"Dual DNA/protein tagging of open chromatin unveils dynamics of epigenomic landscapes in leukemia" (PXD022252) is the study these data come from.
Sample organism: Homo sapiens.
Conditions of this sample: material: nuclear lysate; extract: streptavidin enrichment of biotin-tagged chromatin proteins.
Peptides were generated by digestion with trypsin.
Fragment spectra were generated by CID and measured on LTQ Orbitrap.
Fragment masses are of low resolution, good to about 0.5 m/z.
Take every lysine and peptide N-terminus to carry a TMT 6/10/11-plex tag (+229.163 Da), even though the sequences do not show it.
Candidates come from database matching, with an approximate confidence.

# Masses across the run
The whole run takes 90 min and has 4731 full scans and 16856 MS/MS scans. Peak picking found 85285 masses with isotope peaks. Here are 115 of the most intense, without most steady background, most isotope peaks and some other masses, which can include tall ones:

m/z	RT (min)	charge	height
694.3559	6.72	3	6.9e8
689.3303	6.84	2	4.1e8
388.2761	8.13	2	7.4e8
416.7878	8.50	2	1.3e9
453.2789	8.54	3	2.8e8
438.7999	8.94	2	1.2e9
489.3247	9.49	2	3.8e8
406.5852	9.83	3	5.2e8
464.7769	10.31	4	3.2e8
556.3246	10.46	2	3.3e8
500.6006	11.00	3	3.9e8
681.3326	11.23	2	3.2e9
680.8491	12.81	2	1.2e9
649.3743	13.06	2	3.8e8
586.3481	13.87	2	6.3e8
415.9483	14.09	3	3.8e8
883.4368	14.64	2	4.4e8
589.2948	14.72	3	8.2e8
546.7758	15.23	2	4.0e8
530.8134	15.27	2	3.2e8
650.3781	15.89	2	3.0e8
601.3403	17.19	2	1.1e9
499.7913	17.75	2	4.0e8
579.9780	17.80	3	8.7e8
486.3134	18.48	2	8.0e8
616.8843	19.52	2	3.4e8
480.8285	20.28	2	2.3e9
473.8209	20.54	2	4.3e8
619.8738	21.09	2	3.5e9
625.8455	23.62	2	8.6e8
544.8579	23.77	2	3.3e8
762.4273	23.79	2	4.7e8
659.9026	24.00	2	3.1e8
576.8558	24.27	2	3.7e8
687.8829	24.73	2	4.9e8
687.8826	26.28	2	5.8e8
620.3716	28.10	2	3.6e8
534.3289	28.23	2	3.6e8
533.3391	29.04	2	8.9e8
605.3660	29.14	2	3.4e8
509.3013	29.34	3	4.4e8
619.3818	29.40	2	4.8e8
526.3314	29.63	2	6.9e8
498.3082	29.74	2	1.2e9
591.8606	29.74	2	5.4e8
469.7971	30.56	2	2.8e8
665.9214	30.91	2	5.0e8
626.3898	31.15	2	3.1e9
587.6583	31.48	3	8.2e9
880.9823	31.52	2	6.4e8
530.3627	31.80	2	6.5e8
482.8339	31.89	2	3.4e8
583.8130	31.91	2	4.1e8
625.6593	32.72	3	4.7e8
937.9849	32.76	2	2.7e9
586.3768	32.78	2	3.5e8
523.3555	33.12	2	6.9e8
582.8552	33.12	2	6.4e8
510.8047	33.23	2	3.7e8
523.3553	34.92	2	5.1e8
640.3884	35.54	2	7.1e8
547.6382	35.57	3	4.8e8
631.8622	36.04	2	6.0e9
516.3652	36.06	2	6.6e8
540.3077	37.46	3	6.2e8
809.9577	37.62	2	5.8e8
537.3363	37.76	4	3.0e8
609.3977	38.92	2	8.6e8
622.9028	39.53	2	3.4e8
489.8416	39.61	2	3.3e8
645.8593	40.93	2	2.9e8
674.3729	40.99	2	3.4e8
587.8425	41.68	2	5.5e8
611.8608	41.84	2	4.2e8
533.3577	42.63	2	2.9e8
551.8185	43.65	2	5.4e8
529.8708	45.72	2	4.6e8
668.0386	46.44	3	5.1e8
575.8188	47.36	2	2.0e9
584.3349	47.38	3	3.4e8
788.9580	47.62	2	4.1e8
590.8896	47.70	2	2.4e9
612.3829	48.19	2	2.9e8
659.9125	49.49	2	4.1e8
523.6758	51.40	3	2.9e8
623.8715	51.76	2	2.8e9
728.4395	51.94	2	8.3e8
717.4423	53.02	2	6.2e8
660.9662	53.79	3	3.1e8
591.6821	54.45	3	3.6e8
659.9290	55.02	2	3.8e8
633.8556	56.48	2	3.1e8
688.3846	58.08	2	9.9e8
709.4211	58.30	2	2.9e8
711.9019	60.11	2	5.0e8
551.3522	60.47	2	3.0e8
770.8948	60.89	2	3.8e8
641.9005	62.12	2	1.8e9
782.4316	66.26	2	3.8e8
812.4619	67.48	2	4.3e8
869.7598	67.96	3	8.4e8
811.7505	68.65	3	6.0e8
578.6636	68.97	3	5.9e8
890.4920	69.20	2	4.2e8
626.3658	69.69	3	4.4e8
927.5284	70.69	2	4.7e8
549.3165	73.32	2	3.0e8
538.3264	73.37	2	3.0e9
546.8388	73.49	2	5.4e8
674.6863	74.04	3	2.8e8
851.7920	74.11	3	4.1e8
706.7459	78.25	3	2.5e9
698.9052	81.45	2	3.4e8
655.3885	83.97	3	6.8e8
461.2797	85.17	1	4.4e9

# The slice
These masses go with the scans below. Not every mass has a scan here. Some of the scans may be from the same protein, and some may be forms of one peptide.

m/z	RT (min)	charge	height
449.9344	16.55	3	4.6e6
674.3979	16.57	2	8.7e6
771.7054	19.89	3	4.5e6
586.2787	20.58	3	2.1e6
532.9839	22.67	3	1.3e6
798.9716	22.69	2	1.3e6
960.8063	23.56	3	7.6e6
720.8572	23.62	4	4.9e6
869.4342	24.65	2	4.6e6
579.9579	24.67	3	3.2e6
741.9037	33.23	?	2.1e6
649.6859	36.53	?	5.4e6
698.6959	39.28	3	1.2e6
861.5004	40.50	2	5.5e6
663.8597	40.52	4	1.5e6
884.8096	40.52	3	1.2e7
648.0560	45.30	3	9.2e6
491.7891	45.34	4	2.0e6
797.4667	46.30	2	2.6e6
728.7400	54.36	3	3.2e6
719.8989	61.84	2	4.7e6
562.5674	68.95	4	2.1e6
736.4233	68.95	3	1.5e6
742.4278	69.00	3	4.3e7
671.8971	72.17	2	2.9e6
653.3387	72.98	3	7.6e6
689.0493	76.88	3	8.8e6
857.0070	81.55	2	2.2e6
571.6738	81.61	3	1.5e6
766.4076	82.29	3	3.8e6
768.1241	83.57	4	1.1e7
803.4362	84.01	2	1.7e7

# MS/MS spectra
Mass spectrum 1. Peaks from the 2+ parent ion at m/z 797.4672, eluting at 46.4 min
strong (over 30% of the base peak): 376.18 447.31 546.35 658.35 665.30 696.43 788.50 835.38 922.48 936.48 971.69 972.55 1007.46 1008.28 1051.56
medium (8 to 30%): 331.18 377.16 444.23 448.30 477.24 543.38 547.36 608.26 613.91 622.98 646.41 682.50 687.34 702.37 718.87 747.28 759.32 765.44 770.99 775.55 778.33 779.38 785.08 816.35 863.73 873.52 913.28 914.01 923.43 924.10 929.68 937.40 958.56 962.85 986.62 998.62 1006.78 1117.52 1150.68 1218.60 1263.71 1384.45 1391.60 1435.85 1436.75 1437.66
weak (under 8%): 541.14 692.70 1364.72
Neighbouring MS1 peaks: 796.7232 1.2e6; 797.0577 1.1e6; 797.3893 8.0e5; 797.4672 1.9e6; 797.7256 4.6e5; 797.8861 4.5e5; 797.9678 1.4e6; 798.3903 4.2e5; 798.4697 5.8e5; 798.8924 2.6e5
Ion assignments: y1+ (376.18); y2+ (477.24); y3+ (608.26); y4+ (665.30); y5+ (778.33); y6+ (835.38); y7+ (936.48); y8+ (1051.56); y9+ (1150.68); y10+ (1263.71); b1+ (331.18); b2+ (444.23); b3+ (543.38); b4+ (658.35); b5+ (759.32); b6+ (816.35); b8+ (986.62); b9+ (1117.52); b10+ (1218.60); a8+ (958.56); precursor-H2O++ (788.50); y1+ iso1 (377.16); y7+ iso1 (937.40)
Call: TIVDTGIGMTK (50%); alternatively TLVDTGIGMTK (50%)
The sequence fits with Ile and with Leu.

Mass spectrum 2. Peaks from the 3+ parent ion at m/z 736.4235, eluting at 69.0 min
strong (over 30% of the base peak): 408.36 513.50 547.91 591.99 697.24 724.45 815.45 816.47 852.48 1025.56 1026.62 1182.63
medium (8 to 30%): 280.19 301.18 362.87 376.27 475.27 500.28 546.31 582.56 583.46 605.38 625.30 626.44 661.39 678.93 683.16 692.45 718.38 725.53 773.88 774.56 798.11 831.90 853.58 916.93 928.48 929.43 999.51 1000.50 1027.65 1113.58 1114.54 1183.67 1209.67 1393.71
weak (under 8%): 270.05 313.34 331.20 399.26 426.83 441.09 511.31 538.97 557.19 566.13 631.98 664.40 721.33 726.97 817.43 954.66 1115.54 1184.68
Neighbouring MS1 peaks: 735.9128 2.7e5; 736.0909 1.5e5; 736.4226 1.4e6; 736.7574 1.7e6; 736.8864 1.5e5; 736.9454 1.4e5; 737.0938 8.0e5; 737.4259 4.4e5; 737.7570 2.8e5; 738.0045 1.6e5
Ion assignments: y1+ (376.27); y2+ (475.27); y3+ (546.31); y4+ (661.39); y4++ (331.20); y5+ (718.38); y6+ (815.45); y6++ (408.36); y7+ (928.48); y8+ (1025.56); y8++ (513.50); y9++ (547.91); b1+ (301.18); b3+ (511.31); b4+ (625.30); b4++ (313.34); b5+ (724.45); b5++ (362.87); b6+ (852.48); b6++ (426.83); b7+ (999.51); b7++ (500.28); b8+ (1113.58); b8++ (557.19); b9+ (1182.63); b9++ (591.99); b11++ (697.24); b13++ (773.88); b14++ (831.90); b16++ (916.93); y9-H2O++ (538.97); b5+ iso1 (725.53); y6+ iso1 (816.47); b6+ iso1 (853.58); b7+ iso1 (1000.50); y8+ iso1 (1026.62); b8+ iso1 (1114.54); b9+ iso1 (1183.67)
Call: APLNVQFNS[Dehydrated]PLPGDAVK (90%)

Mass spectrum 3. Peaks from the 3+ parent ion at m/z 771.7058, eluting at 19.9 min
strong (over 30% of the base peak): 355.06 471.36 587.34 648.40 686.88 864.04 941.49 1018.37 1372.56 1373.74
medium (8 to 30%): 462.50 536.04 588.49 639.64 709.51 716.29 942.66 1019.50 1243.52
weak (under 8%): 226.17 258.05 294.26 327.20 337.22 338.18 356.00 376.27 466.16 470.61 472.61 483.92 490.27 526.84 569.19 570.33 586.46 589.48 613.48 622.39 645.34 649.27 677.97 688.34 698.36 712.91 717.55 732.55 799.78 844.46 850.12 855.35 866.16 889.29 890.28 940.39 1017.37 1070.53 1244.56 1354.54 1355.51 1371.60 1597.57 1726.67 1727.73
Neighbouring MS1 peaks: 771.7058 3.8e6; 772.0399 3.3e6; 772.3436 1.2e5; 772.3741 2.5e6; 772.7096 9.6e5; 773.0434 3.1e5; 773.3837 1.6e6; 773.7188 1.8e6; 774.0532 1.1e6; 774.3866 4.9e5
Ion assignments: y1+ (376.27); y2+ (490.27); y3+ (587.34); y3++ (294.26); y4+ (716.29); y5+ (844.46); y6+ (941.49); y6++ (471.36); y7+ (1070.53); y7++ (536.04); y9++ (648.40); y10++ (712.91); b3+ (645.34); b5+ (889.29); b6+ (1018.37); b8+ (1243.52); b8++ (622.39); b9+ (1372.56); b9++ (686.88); b12+ (1726.67); b12++ (864.04); b8-H2O++ (613.48); b9-H2O+ (1354.54); b9-H2O++ (677.97); y9-H2O++ or y9-NH3++ (639.64); y3+ iso1 (588.49); b5+ iso1 (890.28); y6+ iso1 (942.66); b6+ iso1 (1019.50); b8+ iso1 (1244.56); b9+ iso1 (1373.74); b12+ iso1 (1727.73)
Call: DNWEDEPQEPQEPNK (99%)

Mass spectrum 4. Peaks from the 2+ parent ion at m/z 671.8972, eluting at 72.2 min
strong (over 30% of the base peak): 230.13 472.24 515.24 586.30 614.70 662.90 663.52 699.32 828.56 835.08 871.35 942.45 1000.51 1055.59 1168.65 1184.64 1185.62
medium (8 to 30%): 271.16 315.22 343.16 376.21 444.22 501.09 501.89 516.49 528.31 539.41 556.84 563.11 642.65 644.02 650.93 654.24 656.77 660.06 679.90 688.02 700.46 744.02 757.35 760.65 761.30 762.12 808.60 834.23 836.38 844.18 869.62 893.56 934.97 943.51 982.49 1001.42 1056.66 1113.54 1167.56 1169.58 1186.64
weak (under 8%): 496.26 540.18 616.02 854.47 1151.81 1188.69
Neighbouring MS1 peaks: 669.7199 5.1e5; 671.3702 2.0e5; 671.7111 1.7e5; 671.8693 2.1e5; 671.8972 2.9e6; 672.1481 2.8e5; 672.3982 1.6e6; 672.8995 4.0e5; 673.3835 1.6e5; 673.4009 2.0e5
Ion assignments: y4+ (515.24); y6+ (757.35); y7+ (871.35); y8+ (1000.51); b1+ (343.16); b2+ (472.24); b3+ (586.30); b4+ (699.32); b5+ (828.56); b6+ (942.45); b7+ (1055.59); b8+ (1168.65); y2-NH3+ (271.16); y7-NH3+ (854.47); y8-H2O+ (982.49); b8-NH3+ (1151.81); a1+ (315.22); a2+ (444.22); precursor-H2O++ (662.90); b4+ iso1 (700.46); b6+ iso1 (943.51); y8+ iso1 (1001.42); b7+ iso1 (1056.66); b8+ iso1 (1169.58)
Call: LENLENLLR (99%)

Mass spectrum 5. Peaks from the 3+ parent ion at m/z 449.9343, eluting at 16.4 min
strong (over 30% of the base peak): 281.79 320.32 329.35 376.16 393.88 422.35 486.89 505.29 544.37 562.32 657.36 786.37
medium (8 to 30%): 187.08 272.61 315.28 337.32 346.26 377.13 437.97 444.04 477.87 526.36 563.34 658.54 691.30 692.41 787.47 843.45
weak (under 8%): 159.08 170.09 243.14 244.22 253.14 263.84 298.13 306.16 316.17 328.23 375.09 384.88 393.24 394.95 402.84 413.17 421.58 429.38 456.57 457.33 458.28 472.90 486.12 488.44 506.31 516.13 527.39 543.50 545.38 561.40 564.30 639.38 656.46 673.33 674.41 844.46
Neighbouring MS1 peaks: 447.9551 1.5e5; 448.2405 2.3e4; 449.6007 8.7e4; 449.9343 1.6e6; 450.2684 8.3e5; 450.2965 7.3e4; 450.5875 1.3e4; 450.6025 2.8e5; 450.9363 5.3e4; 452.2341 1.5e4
Ion assignments: y1+ (376.16); y2+ (505.29); y2++ (253.14); y3+ (562.32); y3++ (281.79); y4+ (691.30); y4++ (346.26); y5++ (402.84); b2+ (457.33); b3+ (544.37); b4+ (657.36); b5+ (786.37); b5++ (393.88); b6+ (843.45); b6++ (422.35); b7++ (486.89); y4-H2O+ (673.33); y4-H2O++ (337.32); b3-H2O+ (526.36); b4-H2O+ (639.38); b4-H2O++ (320.32); b5-H2O++ (384.88); b7-H2O++ (477.87); b3++ or y3-H2O++ (272.61); b4++ or b1+ (329.35); precursor-H2O+++ (444.04); y1+ iso1 (377.13); b2+ iso1 (458.28); y2+ iso1 (506.31); b3-H2O+ iso1 (527.39); y3+ iso1 (563.34); b4+ iso1 (658.54); y4-H2O+ iso1 (674.41); y4+ iso1 (692.41); b5+ iso1 (787.47); b6+ iso1 (844.46)
Call: VQSLEGEK (99%)

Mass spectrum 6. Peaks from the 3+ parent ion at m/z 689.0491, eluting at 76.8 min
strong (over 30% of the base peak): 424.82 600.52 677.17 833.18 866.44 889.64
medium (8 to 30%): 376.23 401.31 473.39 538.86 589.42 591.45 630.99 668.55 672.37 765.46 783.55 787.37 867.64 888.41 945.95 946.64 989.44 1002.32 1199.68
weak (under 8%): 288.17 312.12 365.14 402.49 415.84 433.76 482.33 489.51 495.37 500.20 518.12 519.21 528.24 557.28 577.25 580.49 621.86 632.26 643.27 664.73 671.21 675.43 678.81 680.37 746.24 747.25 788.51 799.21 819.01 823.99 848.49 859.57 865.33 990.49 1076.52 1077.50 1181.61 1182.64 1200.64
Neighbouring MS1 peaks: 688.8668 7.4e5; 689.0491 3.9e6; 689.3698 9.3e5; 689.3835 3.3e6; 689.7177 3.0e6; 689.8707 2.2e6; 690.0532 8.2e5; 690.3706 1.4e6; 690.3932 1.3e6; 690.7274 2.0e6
Ion assignments: y2+ (288.17); y3+ (401.31); y5+ (557.28); y6+ (672.37); y7+ (787.37); y8+ (888.41); y9+ (989.44); y9++ (495.37); y11+ (1199.68); y11++ (600.52); b3+ (577.25); b5+ (765.46); b6+ (866.44); b8+ (1076.52); b8++ (538.86); b9++ (589.42); b13++ (783.55); b14++ (833.18); b15++ (889.64); b16++ (945.95); y11-H2O+ (1181.61); y11-H2O++ (591.45); b6-H2O+ (848.49); b10-H2O++ (630.99); b14-H2O++ (823.99); y3+ iso1 (402.49); y7+ iso1 (788.51); y9+ iso1 (990.49); b8+ iso1 (1077.50); y11+ iso1 (1200.64)
Call: SLFSTTPLTTDDGVLLR (99%)

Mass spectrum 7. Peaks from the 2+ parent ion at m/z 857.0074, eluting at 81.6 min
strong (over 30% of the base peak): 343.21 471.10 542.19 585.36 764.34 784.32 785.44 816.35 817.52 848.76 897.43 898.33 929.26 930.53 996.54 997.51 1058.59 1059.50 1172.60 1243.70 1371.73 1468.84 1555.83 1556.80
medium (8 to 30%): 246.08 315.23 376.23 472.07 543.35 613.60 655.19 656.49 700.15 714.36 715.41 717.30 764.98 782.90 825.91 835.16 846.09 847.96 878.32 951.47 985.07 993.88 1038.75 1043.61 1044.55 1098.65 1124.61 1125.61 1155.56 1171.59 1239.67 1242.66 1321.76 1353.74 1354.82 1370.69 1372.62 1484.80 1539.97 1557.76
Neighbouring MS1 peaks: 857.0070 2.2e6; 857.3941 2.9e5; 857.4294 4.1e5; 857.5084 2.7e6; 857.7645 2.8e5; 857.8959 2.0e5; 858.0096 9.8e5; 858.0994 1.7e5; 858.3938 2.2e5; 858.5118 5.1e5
Ion assignments: y2+ (246.08); y6+ (717.30); y7+ (816.35); y8+ (929.26); y9+ (1058.59); y10+ (1171.59); y11+ (1242.66); y12+ (1370.69); b1+ (343.21); b2+ (471.10); b3+ (542.19); b4+ (655.19); b5+ (784.32); b6+ (897.43); b7+ (996.54); b8+ (1124.61); y6-NH3+ (700.15); b10-NH3+ (1321.76); a1+ (315.23); precursor-H2O++ (847.96)
Call: IQALELVQTLEAR (99%)

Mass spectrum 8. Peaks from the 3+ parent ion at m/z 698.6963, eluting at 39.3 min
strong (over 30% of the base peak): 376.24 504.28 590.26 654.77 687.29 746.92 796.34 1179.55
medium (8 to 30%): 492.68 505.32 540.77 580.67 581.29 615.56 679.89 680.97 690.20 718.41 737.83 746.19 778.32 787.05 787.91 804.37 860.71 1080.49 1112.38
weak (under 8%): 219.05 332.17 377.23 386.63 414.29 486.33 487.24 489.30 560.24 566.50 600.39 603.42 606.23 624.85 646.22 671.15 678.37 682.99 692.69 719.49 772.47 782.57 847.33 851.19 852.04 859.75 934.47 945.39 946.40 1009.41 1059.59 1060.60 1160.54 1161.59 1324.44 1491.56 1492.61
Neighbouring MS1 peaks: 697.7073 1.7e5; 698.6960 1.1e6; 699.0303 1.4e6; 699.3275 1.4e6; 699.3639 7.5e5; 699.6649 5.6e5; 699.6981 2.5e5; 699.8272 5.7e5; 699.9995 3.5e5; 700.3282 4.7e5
Ion assignments: y1+ (376.24); y2+ (504.28); y3+ (603.42); y4+ (718.41); y5+ (847.33); y6+ (934.47); y10++ (690.20); b2+ (414.29); b3+ (600.39); b6+ (945.39); b7+ (1059.59); b8+ (1160.54); b8++ (581.29); b11+ (1491.56); b11++ (746.19); b12++ (796.34); y2-H2O+ (486.33); y2-NH3+ (487.24); b9-H2O++ (615.56); b10-H2O++ (679.89); b12-H2O++ (787.05); a4+ (687.29); b11-H2O++ or b11-NH3++ (737.83); y1+ iso1 (377.23); y2+ iso1 (505.32); y4+ iso1 (719.49); b7+ iso1 (1060.60); b8+ iso1 (1161.59); b11+ iso1 (1492.61)
Call: LAWDTENTSEDVQK (99%)

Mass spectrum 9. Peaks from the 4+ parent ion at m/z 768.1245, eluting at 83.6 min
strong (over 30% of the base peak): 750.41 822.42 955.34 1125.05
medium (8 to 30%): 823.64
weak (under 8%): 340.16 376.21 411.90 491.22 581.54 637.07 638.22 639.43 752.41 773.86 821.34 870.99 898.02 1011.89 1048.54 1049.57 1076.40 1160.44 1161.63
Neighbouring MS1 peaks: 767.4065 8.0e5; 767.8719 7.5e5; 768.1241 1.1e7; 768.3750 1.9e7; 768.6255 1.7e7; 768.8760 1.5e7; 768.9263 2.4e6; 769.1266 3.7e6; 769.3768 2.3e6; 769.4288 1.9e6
Ion assignments: y18++ (955.34); y18+++ (637.07); y19++ (1011.89); y20++ (1076.40); y21+++ (750.41); y22++ (1160.44); b2+ (491.22); b3+ (638.22); b4++ (376.21); b5+ (822.42); b5++ (411.90); b7+ (1048.54); b7+ iso1 (1049.57)
Call: FNFLAPELPAVSEFSTSETMGHSADR (90%)

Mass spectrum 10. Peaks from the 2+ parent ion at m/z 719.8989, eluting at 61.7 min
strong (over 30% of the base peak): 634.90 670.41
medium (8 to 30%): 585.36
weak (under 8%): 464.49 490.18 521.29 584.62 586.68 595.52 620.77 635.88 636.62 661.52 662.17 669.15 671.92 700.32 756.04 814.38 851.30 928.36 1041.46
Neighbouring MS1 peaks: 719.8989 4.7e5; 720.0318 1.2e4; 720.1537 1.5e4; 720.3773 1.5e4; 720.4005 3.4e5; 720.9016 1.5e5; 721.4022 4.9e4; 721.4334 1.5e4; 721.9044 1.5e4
Ion assignments: none
Call: unknown

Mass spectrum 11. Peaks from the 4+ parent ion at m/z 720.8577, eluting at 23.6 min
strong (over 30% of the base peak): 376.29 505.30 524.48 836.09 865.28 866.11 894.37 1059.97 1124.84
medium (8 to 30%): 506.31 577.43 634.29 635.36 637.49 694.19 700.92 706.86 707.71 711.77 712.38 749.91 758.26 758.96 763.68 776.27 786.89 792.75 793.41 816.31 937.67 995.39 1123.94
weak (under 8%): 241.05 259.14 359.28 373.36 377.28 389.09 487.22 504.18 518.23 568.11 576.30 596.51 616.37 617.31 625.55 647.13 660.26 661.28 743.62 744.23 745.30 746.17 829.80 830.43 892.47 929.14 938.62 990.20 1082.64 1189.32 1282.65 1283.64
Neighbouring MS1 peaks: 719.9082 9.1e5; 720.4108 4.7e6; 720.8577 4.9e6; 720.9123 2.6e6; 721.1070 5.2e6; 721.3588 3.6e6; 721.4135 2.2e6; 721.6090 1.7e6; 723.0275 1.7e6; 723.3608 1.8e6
Ion assignments: y1+ (376.29); y2+ (505.30); y3+ (634.29); y5+ (892.47); y8++ (576.30); b5++ (524.48); b7++ (637.49); b8++ (694.19); b9++ (758.26); b10++ (816.31); b11++ (865.28); b12++ (894.37); b13++ (937.67); b14++ (995.39); b15++ (1059.97); b16++ (1123.94); y2-H2O+ (487.22); y3-H2O+ (616.37); y1+ iso1 (377.28); y2+ iso1 (506.31); y3+ iso1 (635.36)
Call: ESEDKPEIEDVGSDEEEEK (99%)

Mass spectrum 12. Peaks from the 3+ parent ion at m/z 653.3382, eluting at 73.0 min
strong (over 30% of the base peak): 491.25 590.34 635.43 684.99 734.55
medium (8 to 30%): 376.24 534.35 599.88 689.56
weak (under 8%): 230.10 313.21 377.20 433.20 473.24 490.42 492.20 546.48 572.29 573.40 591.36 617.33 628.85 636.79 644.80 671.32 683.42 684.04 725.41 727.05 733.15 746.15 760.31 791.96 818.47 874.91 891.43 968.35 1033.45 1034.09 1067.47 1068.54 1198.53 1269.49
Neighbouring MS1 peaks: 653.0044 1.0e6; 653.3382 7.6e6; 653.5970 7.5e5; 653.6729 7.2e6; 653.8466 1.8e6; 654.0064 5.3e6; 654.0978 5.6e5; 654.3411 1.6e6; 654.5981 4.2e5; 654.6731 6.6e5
Ion assignments: y1+ (376.24); y2+ (491.25); y3+ (590.34); y4+ (689.56); y5+ (760.31); b2+ (490.42); b6+ (968.35); b7+ (1067.47); b7++ (534.35); b8+ (1198.53); b8++ (599.88); b9++ (635.43); b10++ (684.99); b11++ (734.55); b12++ (791.96); y3-H2O+ (572.29); y4-H2O+ (671.32); y1+ iso1 (377.20); y2+ iso1 (492.20); y3-H2O+ iso1 (573.40); y3+ iso1 (591.36); b7+ iso1 (1068.54)
Call: MEAEDYVMAVVDK (99%)

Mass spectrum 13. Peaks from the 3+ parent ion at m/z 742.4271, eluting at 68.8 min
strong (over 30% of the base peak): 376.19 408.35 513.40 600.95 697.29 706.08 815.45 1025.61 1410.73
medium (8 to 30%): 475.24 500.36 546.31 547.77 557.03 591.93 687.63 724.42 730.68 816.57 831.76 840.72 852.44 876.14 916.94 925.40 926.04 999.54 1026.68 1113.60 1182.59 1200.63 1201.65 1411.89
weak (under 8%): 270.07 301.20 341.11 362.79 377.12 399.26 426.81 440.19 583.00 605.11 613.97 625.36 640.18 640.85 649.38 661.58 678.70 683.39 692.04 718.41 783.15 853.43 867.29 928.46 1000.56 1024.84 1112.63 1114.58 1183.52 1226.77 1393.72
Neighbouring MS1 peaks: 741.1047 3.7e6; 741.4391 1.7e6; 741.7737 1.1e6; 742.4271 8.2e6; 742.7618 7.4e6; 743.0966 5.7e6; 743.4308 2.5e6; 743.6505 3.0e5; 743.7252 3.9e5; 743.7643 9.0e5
Against scan 2, the neutral mass is about 18.01 Da heavier. Shared peaks include scan 2's y2+, y3+, y5+, y6+, y6++, y7+, y8+ and y8++. Moved by the same mass, divided by the ion's charge: that scan's b9+ to 1200.63, b9++ to 600.95, b11++ to 706.08, b14++ to 840.72, y9++ to 557.03.
Ion assignments: y1+ (376.19); y2+ (475.24); y3+ (546.31); y5+ (718.41); y6+ (815.45); y6++ (408.35); y7+ (928.46); y8+ (1025.61); y8++ (513.40); y9+ (1112.63); y9++ (557.03); y10+ (1226.77); y10++ (613.97); y11++ (687.63); b1+ (301.20); b4+ (625.36); b5+ (724.42); b6+ (852.44); b7+ (999.54); b7++ (500.36); b8+ (1113.60); b9+ (1200.63); b9++ (600.95); b10++ (649.38); b11+ (1410.73); b11++ (706.08); b14++ (840.72); b15++ (876.14); b16++ (925.40); y9-H2O++ (547.77); b9-H2O+ (1182.59); b9-H2O++ (591.93); b11-NH3+ (1393.72); b11-H2O++ (697.29); b16-H2O++ or b16-NH3++ (916.94); y1+ iso1 (377.12); y6+ iso1 (816.57); b6+ iso1 (853.43); b7+ iso1 (1000.56); y8+ iso1 (1026.68); b8+ iso1 (1114.58); b9-H2O+ iso1 (1183.52); b9+ iso1 (1201.65); b11+ iso1 (1411.89)
Call: APLNVQFNSPLPGDAVK (99%)

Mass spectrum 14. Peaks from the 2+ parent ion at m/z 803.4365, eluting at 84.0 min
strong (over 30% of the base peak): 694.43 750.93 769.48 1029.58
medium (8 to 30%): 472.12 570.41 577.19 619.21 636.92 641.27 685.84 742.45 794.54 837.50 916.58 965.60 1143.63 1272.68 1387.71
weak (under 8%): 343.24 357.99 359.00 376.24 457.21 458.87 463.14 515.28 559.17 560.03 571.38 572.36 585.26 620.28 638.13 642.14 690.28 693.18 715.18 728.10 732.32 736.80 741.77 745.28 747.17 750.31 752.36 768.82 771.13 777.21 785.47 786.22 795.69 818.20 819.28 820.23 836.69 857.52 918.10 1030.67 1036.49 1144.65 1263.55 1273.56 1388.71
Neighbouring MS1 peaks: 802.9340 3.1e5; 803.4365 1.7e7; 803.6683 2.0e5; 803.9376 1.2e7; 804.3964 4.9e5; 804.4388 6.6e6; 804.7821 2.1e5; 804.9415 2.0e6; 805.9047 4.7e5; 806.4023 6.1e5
Ion assignments: y4+ (463.14); y5+ (577.19); y6+ (690.28); y7+ (837.50); y8+ (965.60); y9+ (1036.49); b1+ (343.24); b2+ (457.21); b3+ (570.41); b4+ (641.27); b5+ (769.48); b6+ (916.58); b7+ (1029.58); b8+ (1143.63); b9+ (1272.68); b10+ (1387.71); b5-NH3+ (752.36); precursor-H2O++ (794.54); b3+ iso1 (571.38); b4+ iso1 (642.14); b7+ iso1 (1030.67); b8+ iso1 (1144.65); b9+ iso1 (1273.56); b10+ iso1 (1388.71)
Call: LNLAQFLNEDLS (99%)

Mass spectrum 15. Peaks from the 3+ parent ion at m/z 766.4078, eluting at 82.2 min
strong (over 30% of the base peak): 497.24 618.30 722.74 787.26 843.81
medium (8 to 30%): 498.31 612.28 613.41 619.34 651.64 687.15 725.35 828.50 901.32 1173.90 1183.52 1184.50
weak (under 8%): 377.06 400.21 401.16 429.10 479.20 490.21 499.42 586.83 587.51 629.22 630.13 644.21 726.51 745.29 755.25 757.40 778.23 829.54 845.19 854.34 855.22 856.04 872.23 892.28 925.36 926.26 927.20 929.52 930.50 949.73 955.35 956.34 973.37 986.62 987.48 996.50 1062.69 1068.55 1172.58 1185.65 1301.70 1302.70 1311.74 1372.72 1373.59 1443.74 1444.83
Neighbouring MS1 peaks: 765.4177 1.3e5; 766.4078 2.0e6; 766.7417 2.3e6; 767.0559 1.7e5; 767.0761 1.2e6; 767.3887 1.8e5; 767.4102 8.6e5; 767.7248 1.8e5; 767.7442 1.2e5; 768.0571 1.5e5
Ion assignments: y4+ (400.21); y5+ (497.24); y6+ (612.28); y7+ (725.35); y8+ (854.34); y9+ (925.36); y10+ (996.50); y12+ (1311.74); b1+ (377.06); b3+ (618.30); b5+ (828.50); b6+ (929.52); b7+ (986.62); b8+ (1172.58); b9+ (1301.70); b9++ (651.64); b10+ (1372.72); b10++ (687.15); b11+ (1443.74); b11++ (722.74); b12++ (787.26); b13++ (843.81); b14++ (901.32); y5-H2O+ (479.20); y5+ iso1 (498.31); y6+ iso1 (613.41); b3+ iso1 (619.34); y7+ iso1 (726.51); b5+ iso1 (829.54); y8+ iso1 (855.22); y9+ iso1 (926.26); b7+ iso1 (987.48); b11+ iso1 (1444.83)
Call: FLQPLTGWEAAELDPPGAR (99%)

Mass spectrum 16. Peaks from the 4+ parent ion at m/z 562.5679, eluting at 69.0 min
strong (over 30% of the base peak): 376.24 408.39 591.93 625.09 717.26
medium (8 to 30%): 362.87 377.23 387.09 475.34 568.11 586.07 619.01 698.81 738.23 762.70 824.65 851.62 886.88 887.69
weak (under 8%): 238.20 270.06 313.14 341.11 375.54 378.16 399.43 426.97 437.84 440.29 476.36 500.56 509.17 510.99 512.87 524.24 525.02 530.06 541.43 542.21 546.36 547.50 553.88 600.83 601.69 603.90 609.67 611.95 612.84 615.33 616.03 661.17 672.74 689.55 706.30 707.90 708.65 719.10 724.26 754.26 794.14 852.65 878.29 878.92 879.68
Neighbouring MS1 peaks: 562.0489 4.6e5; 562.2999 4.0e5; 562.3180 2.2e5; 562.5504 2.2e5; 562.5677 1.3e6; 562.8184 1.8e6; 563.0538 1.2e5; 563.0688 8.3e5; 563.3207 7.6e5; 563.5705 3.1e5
Ion assignments: none
Call: no reliable match

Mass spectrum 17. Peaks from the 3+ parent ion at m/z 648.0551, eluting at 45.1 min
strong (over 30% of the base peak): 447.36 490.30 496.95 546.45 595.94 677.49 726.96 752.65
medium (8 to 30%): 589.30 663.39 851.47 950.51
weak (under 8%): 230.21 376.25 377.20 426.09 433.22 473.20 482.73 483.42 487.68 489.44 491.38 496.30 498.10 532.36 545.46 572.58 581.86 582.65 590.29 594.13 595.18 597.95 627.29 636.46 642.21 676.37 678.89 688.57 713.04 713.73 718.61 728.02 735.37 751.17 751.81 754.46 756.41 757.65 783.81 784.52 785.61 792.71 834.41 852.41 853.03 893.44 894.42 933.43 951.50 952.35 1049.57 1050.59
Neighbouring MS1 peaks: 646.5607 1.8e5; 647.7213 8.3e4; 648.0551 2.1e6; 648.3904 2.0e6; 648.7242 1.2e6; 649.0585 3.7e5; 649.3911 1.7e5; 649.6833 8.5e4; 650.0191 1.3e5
Ion assignments: y1+ (376.25); y2+ (490.30); y3+ (589.30); y5+ (851.47); y6+ (950.51); y7+ (1049.57); b4+ (627.29); b5+ (756.41); b6+ (893.44); b6++ (447.36); b7++ (496.95); b8++ (546.45); b9++ (595.94); b10++ (677.49); b11++ (726.96); y2-NH3+ (473.20); y4-NH3+ (735.37); y1+ iso1 (377.20); y2+ iso1 (491.38); y3+ iso1 (590.29); y5+ iso1 (852.41); b6+ iso1 (894.42); y6+ iso1 (951.50); y7+ iso1 (1050.59)
Call: QIGVEHVVVYVNK (99%)

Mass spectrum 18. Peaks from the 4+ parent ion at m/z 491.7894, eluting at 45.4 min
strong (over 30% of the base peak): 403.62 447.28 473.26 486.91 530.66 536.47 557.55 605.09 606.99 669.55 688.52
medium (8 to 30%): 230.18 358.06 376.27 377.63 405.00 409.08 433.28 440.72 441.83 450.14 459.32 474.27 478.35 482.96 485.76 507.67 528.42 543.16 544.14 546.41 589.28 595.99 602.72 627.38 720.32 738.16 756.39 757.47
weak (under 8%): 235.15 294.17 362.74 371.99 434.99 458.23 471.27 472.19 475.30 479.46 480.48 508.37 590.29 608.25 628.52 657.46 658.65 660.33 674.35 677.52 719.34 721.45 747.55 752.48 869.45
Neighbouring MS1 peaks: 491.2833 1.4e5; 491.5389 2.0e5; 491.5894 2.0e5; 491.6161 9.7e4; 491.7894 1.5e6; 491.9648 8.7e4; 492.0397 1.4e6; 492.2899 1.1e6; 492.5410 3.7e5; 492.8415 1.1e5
Ion assignments: none
Call: no peptide assigned

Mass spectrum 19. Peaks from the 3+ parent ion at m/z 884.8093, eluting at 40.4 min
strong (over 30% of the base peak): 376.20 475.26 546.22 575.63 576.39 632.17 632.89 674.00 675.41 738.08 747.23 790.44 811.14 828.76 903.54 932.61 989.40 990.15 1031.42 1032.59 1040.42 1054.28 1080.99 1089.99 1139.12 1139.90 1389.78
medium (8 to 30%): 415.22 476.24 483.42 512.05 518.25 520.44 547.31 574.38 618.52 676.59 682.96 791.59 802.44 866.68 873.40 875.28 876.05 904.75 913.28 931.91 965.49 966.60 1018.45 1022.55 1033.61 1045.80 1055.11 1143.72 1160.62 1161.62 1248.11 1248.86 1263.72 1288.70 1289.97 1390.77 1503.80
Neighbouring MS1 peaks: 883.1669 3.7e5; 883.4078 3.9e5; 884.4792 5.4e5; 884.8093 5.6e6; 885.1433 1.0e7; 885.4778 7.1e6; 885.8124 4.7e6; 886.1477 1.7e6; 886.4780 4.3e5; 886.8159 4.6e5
Ion assignments: y1+ (376.20); y2+ (475.26); y3+ (574.38); y4+ (675.41); y5+ (790.44); y6+ (903.54); y7+ (1032.59); y8+ (1160.62); y9+ (1288.70); y10+ (1389.78); y14++ (913.28); y17++ (1054.28); b3+ (415.22); b4+ (546.22); b8+ (965.49); b8++ (483.42); b9+ (1022.55); b9++ (512.05); b10++ (575.63); b11+ (1263.72); b11++ (632.17); b12++ (682.96); b14++ (811.14); b15++ (875.28); b16++ (931.91); b17++ (989.40); b18++ (1040.42); b19++ (1089.99); b20++ (1139.12); b12-H2O++ (674.00); a4+ (518.25); y2+ iso1 (476.24); b4+ iso1 (547.31); y4+ iso1 (676.59); y5+ iso1 (791.59); b8+ iso1 (966.60); y7+ iso1 (1033.61); y8+ iso1 (1161.62); y10+ iso1 (1390.77)
Call: GAGMPGQHGQITQQELDTVVK (99%)

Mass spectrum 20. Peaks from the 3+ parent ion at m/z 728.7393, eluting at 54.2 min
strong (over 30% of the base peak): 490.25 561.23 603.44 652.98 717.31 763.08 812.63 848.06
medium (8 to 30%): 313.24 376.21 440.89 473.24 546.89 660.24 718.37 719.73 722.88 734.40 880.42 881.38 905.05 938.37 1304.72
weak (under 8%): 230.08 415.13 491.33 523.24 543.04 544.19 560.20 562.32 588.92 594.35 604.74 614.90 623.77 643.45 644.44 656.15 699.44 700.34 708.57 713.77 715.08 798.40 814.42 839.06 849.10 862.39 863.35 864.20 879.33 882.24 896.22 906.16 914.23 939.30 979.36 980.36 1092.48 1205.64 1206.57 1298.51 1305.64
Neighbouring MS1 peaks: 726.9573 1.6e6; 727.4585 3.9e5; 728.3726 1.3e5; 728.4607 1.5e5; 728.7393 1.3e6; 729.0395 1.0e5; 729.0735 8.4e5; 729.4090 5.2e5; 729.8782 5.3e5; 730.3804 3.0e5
Ion assignments: y1+ (376.21); y2+ (490.25); y3+ (561.23); y4+ (660.24); y5+ (717.31); y6+ (880.42); y6++ (440.89); y7+ (979.36); y10++ (623.77); b4+ (560.20); b8+ (938.37); b10+ (1092.48); b11+ (1205.64); b11++ (603.44); b12+ (1304.72); b12++ (652.98); b14++ (763.08); b16++ (848.06); b17++ (905.05); y2-NH3+ (473.24); y5-H2O+ (699.44); b11-H2O++ (594.35); b10++ or y8++ (546.89); b13++ or y12++ (734.40); b15++ or y14++ (812.63); precursor-H2O+++ (722.88); y2+ iso1 (491.33); y3+ iso1 (562.32); b8+ iso1 (939.30); y7+ iso1 (980.36); b11+ iso1 (1206.57); b12+ iso1 (1305.64)
Call: SGSVSAYGPGLVYGVANK (99%)

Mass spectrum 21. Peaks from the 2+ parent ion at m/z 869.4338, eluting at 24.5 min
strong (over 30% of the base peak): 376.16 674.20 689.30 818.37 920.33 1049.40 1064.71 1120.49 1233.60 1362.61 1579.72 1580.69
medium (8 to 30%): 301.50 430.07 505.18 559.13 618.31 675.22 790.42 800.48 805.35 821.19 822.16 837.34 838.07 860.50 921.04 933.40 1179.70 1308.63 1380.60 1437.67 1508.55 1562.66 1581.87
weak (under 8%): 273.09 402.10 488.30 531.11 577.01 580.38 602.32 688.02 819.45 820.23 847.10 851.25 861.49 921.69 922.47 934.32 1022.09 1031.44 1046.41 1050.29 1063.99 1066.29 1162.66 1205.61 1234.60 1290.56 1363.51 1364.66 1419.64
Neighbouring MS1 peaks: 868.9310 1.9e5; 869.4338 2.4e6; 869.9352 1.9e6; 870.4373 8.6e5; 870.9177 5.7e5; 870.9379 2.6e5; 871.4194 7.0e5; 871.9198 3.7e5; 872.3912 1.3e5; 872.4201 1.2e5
Ion assignments: y1+ (376.16); y2+ (505.18); y3+ (618.31); y4+ (689.30); y5+ (818.37); y6+ (933.40); y7+ (1064.71); y8+ (1179.70); y9+ (1308.63); y10+ (1437.67); b2+ (430.07); b3+ (559.13); b4+ (674.20); b5+ (805.35); b6+ (920.33); b7+ (1049.40); b8+ (1120.49); b9+ (1233.60); b10+ (1362.61); y2-NH3+ (488.30); y5-H2O+ (800.48); y7-H2O+ (1046.41); y8-NH3+ (1162.66); y9-H2O+ (1290.56); y10-H2O+ (1419.64); b7-H2O+ (1031.44); a1+ (273.09); a2+ (402.10); a3+ (531.11); a9+ (1205.61); precursor-H2O++ (860.50); b4+ iso1 (675.22); y5+ iso1 (819.45); y6+ iso1 (934.32); b7+ iso1 (1050.29); b9+ iso1 (1234.60); b10+ iso1 (1363.51)
Call: AEEDMDEAIEK (99%)

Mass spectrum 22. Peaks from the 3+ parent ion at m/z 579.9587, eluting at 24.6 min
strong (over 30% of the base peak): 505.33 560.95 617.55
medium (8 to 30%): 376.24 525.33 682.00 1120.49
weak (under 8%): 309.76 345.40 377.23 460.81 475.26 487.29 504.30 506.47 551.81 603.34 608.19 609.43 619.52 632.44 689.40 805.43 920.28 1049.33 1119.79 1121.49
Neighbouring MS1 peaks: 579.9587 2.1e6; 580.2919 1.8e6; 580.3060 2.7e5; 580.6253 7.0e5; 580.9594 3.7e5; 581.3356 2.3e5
The same neutral mass as scan 21, at another charge and at about the same time. The peaks in common include scan 21's b5+, b7+, b8+, y1+, y2+ and y4+.
Ion assignments: y1+ (376.24); y2+ (505.33); y3++ (309.76); y4+ (689.40); b5+ (805.43); b7+ (1049.33); b7++ (525.33); b8+ (1120.49); b8++ (560.95); b9++ (617.55); b10++ (682.00); y2-H2O+ (487.29); y1+ iso1 (377.23); y2+ iso1 (506.47); b8+ iso1 (1121.49)
Call: AEEDMDEAIEK (99%)

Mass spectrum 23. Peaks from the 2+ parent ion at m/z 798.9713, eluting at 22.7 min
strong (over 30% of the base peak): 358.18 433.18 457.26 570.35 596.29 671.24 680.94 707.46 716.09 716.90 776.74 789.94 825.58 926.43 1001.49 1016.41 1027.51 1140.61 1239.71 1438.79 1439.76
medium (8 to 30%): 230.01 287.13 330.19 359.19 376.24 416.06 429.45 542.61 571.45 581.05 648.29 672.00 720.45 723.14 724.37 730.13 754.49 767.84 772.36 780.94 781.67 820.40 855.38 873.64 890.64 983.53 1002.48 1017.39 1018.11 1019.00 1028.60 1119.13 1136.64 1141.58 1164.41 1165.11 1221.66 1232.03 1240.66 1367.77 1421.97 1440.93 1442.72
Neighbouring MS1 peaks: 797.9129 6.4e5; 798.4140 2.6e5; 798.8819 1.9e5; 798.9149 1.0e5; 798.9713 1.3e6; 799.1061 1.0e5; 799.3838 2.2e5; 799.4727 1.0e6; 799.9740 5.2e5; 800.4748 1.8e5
Ion assignments: y1+ (376.24); y2+ (433.18); y3+ (596.29); y4+ (724.37); y5+ (825.58); y6+ (926.43); y7+ (1027.51); y8+ (1140.61); y9+ (1239.71); b1+ (287.13); b2+ (358.18); b3+ (457.26); b4+ (570.35); b5+ (671.24); b6+ (772.36); b8+ (1001.49); b10+ (1221.66); b6-H2O+ (754.49); b7-H2O+ (855.38); b8-H2O+ (983.53); a2+ (330.19); a9+ (1136.64); precursor-H2O++ (789.94); b4+ iso1 (571.45); b8+ iso1 (1002.48); y7+ iso1 (1028.60); y8+ iso1 (1141.58); y9+ iso1 (1240.66)
Call: GAVLTTTQYGK (99%)

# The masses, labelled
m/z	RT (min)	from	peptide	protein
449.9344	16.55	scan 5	VQSLEGEK	MAP1B
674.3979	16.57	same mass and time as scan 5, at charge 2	VQSLEGEK	MAP1B
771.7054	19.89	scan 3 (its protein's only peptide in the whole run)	DNWEDEPQEPQEPNK	WDR74 (rests on one peptide)
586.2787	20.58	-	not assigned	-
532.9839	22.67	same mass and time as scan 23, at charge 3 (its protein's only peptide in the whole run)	GAVLTTTQYGK	NUFIP1 (rests on one peptide)
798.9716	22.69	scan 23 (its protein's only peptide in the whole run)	GAVLTTTQYGK	NUFIP1 (rests on one peptide)
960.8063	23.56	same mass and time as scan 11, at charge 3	ESEDKPEIEDVGSDEEEEK	HSP90AA1
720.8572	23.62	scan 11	ESEDKPEIEDVGSDEEEEK	HSP90AA1
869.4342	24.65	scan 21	AEEDMDEAIEK	MAP1B
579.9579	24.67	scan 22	AEEDMDEAIEK	MAP1B
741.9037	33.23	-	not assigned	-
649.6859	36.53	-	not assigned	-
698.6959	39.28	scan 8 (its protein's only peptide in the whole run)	LAWDTENTSEDVQK	MDM1 (rests on one peptide)
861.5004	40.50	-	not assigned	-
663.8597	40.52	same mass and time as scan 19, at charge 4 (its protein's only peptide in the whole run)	GAGMPGQHGQITQQELDTVVK	LMAN1 (rests on one peptide)
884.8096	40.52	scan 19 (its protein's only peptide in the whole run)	GAGMPGQHGQITQQELDTVVK	LMAN1 (rests on one peptide)
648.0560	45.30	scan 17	QIGVEHVVVYVNK	TUFM
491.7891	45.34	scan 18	not assigned	-
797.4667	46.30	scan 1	TIVDTGIGMTK (I or L uncertain)	HSP90AA1 (or a close relative)
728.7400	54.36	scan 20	SGSVSAYGPGLVYGVANK	FLNB
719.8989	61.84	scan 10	not assigned	-
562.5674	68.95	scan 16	not assigned	-
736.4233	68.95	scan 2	APLNVQFNS[Dehydrated]PLPGDAVK	FLNB
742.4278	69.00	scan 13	APLNVQFNSPLPGDAVK	FLNB
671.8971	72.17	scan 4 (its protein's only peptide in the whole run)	LENLENLLR	ZNF398 (or a close relative) (rests on one peptide)
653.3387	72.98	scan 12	MEAEDYVMAVVDK	MAP1B
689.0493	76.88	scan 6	SLFSTTPLTTDDGVLLR	BIRC6
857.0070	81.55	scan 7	IQALELVQTLEAR	PLEKHG4
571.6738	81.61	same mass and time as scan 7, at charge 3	IQALELVQTLEAR	PLEKHG4
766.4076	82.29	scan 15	FLQPLTGWEAAELDPPGAR	PLEKHG4
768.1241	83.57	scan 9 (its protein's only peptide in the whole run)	FNFLAPELPAVSEFSTSETMGHSADR	HADHB (rests on one peptide)
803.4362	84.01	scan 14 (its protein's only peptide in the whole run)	LNLAQFLNEDLS	NCAPG (rests on one peptide)

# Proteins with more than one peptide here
- Scans 1 and 11: 2 peptides of Heat shock protein HSP 90-alpha (HSP90AA1, P07900). These scans cover residues 90-100 and 251-269 of its 732 residues. 1 of the peptides could also come from a close relative.
- Scans 2, 13 and 20: 2 peptides of Filamin-B (FLNB, O75369). These scans cover residues 878-894 and 1821-1838 of its 2602 residues.
- Scans 5, 12, 21 and 22: 3 peptides of Microtubule-associated protein 1B (MAP1B, P46821). These scans cover residues 1000-1010, 1039-1051 and 1770-1777 of its 2468 residues.
- Scans 7 and 15: 2 peptides of Puratrophin-1 (PLEKHG4, Q58EX7). These scans cover residues 446-458 and 512-530 of its 1191 residues.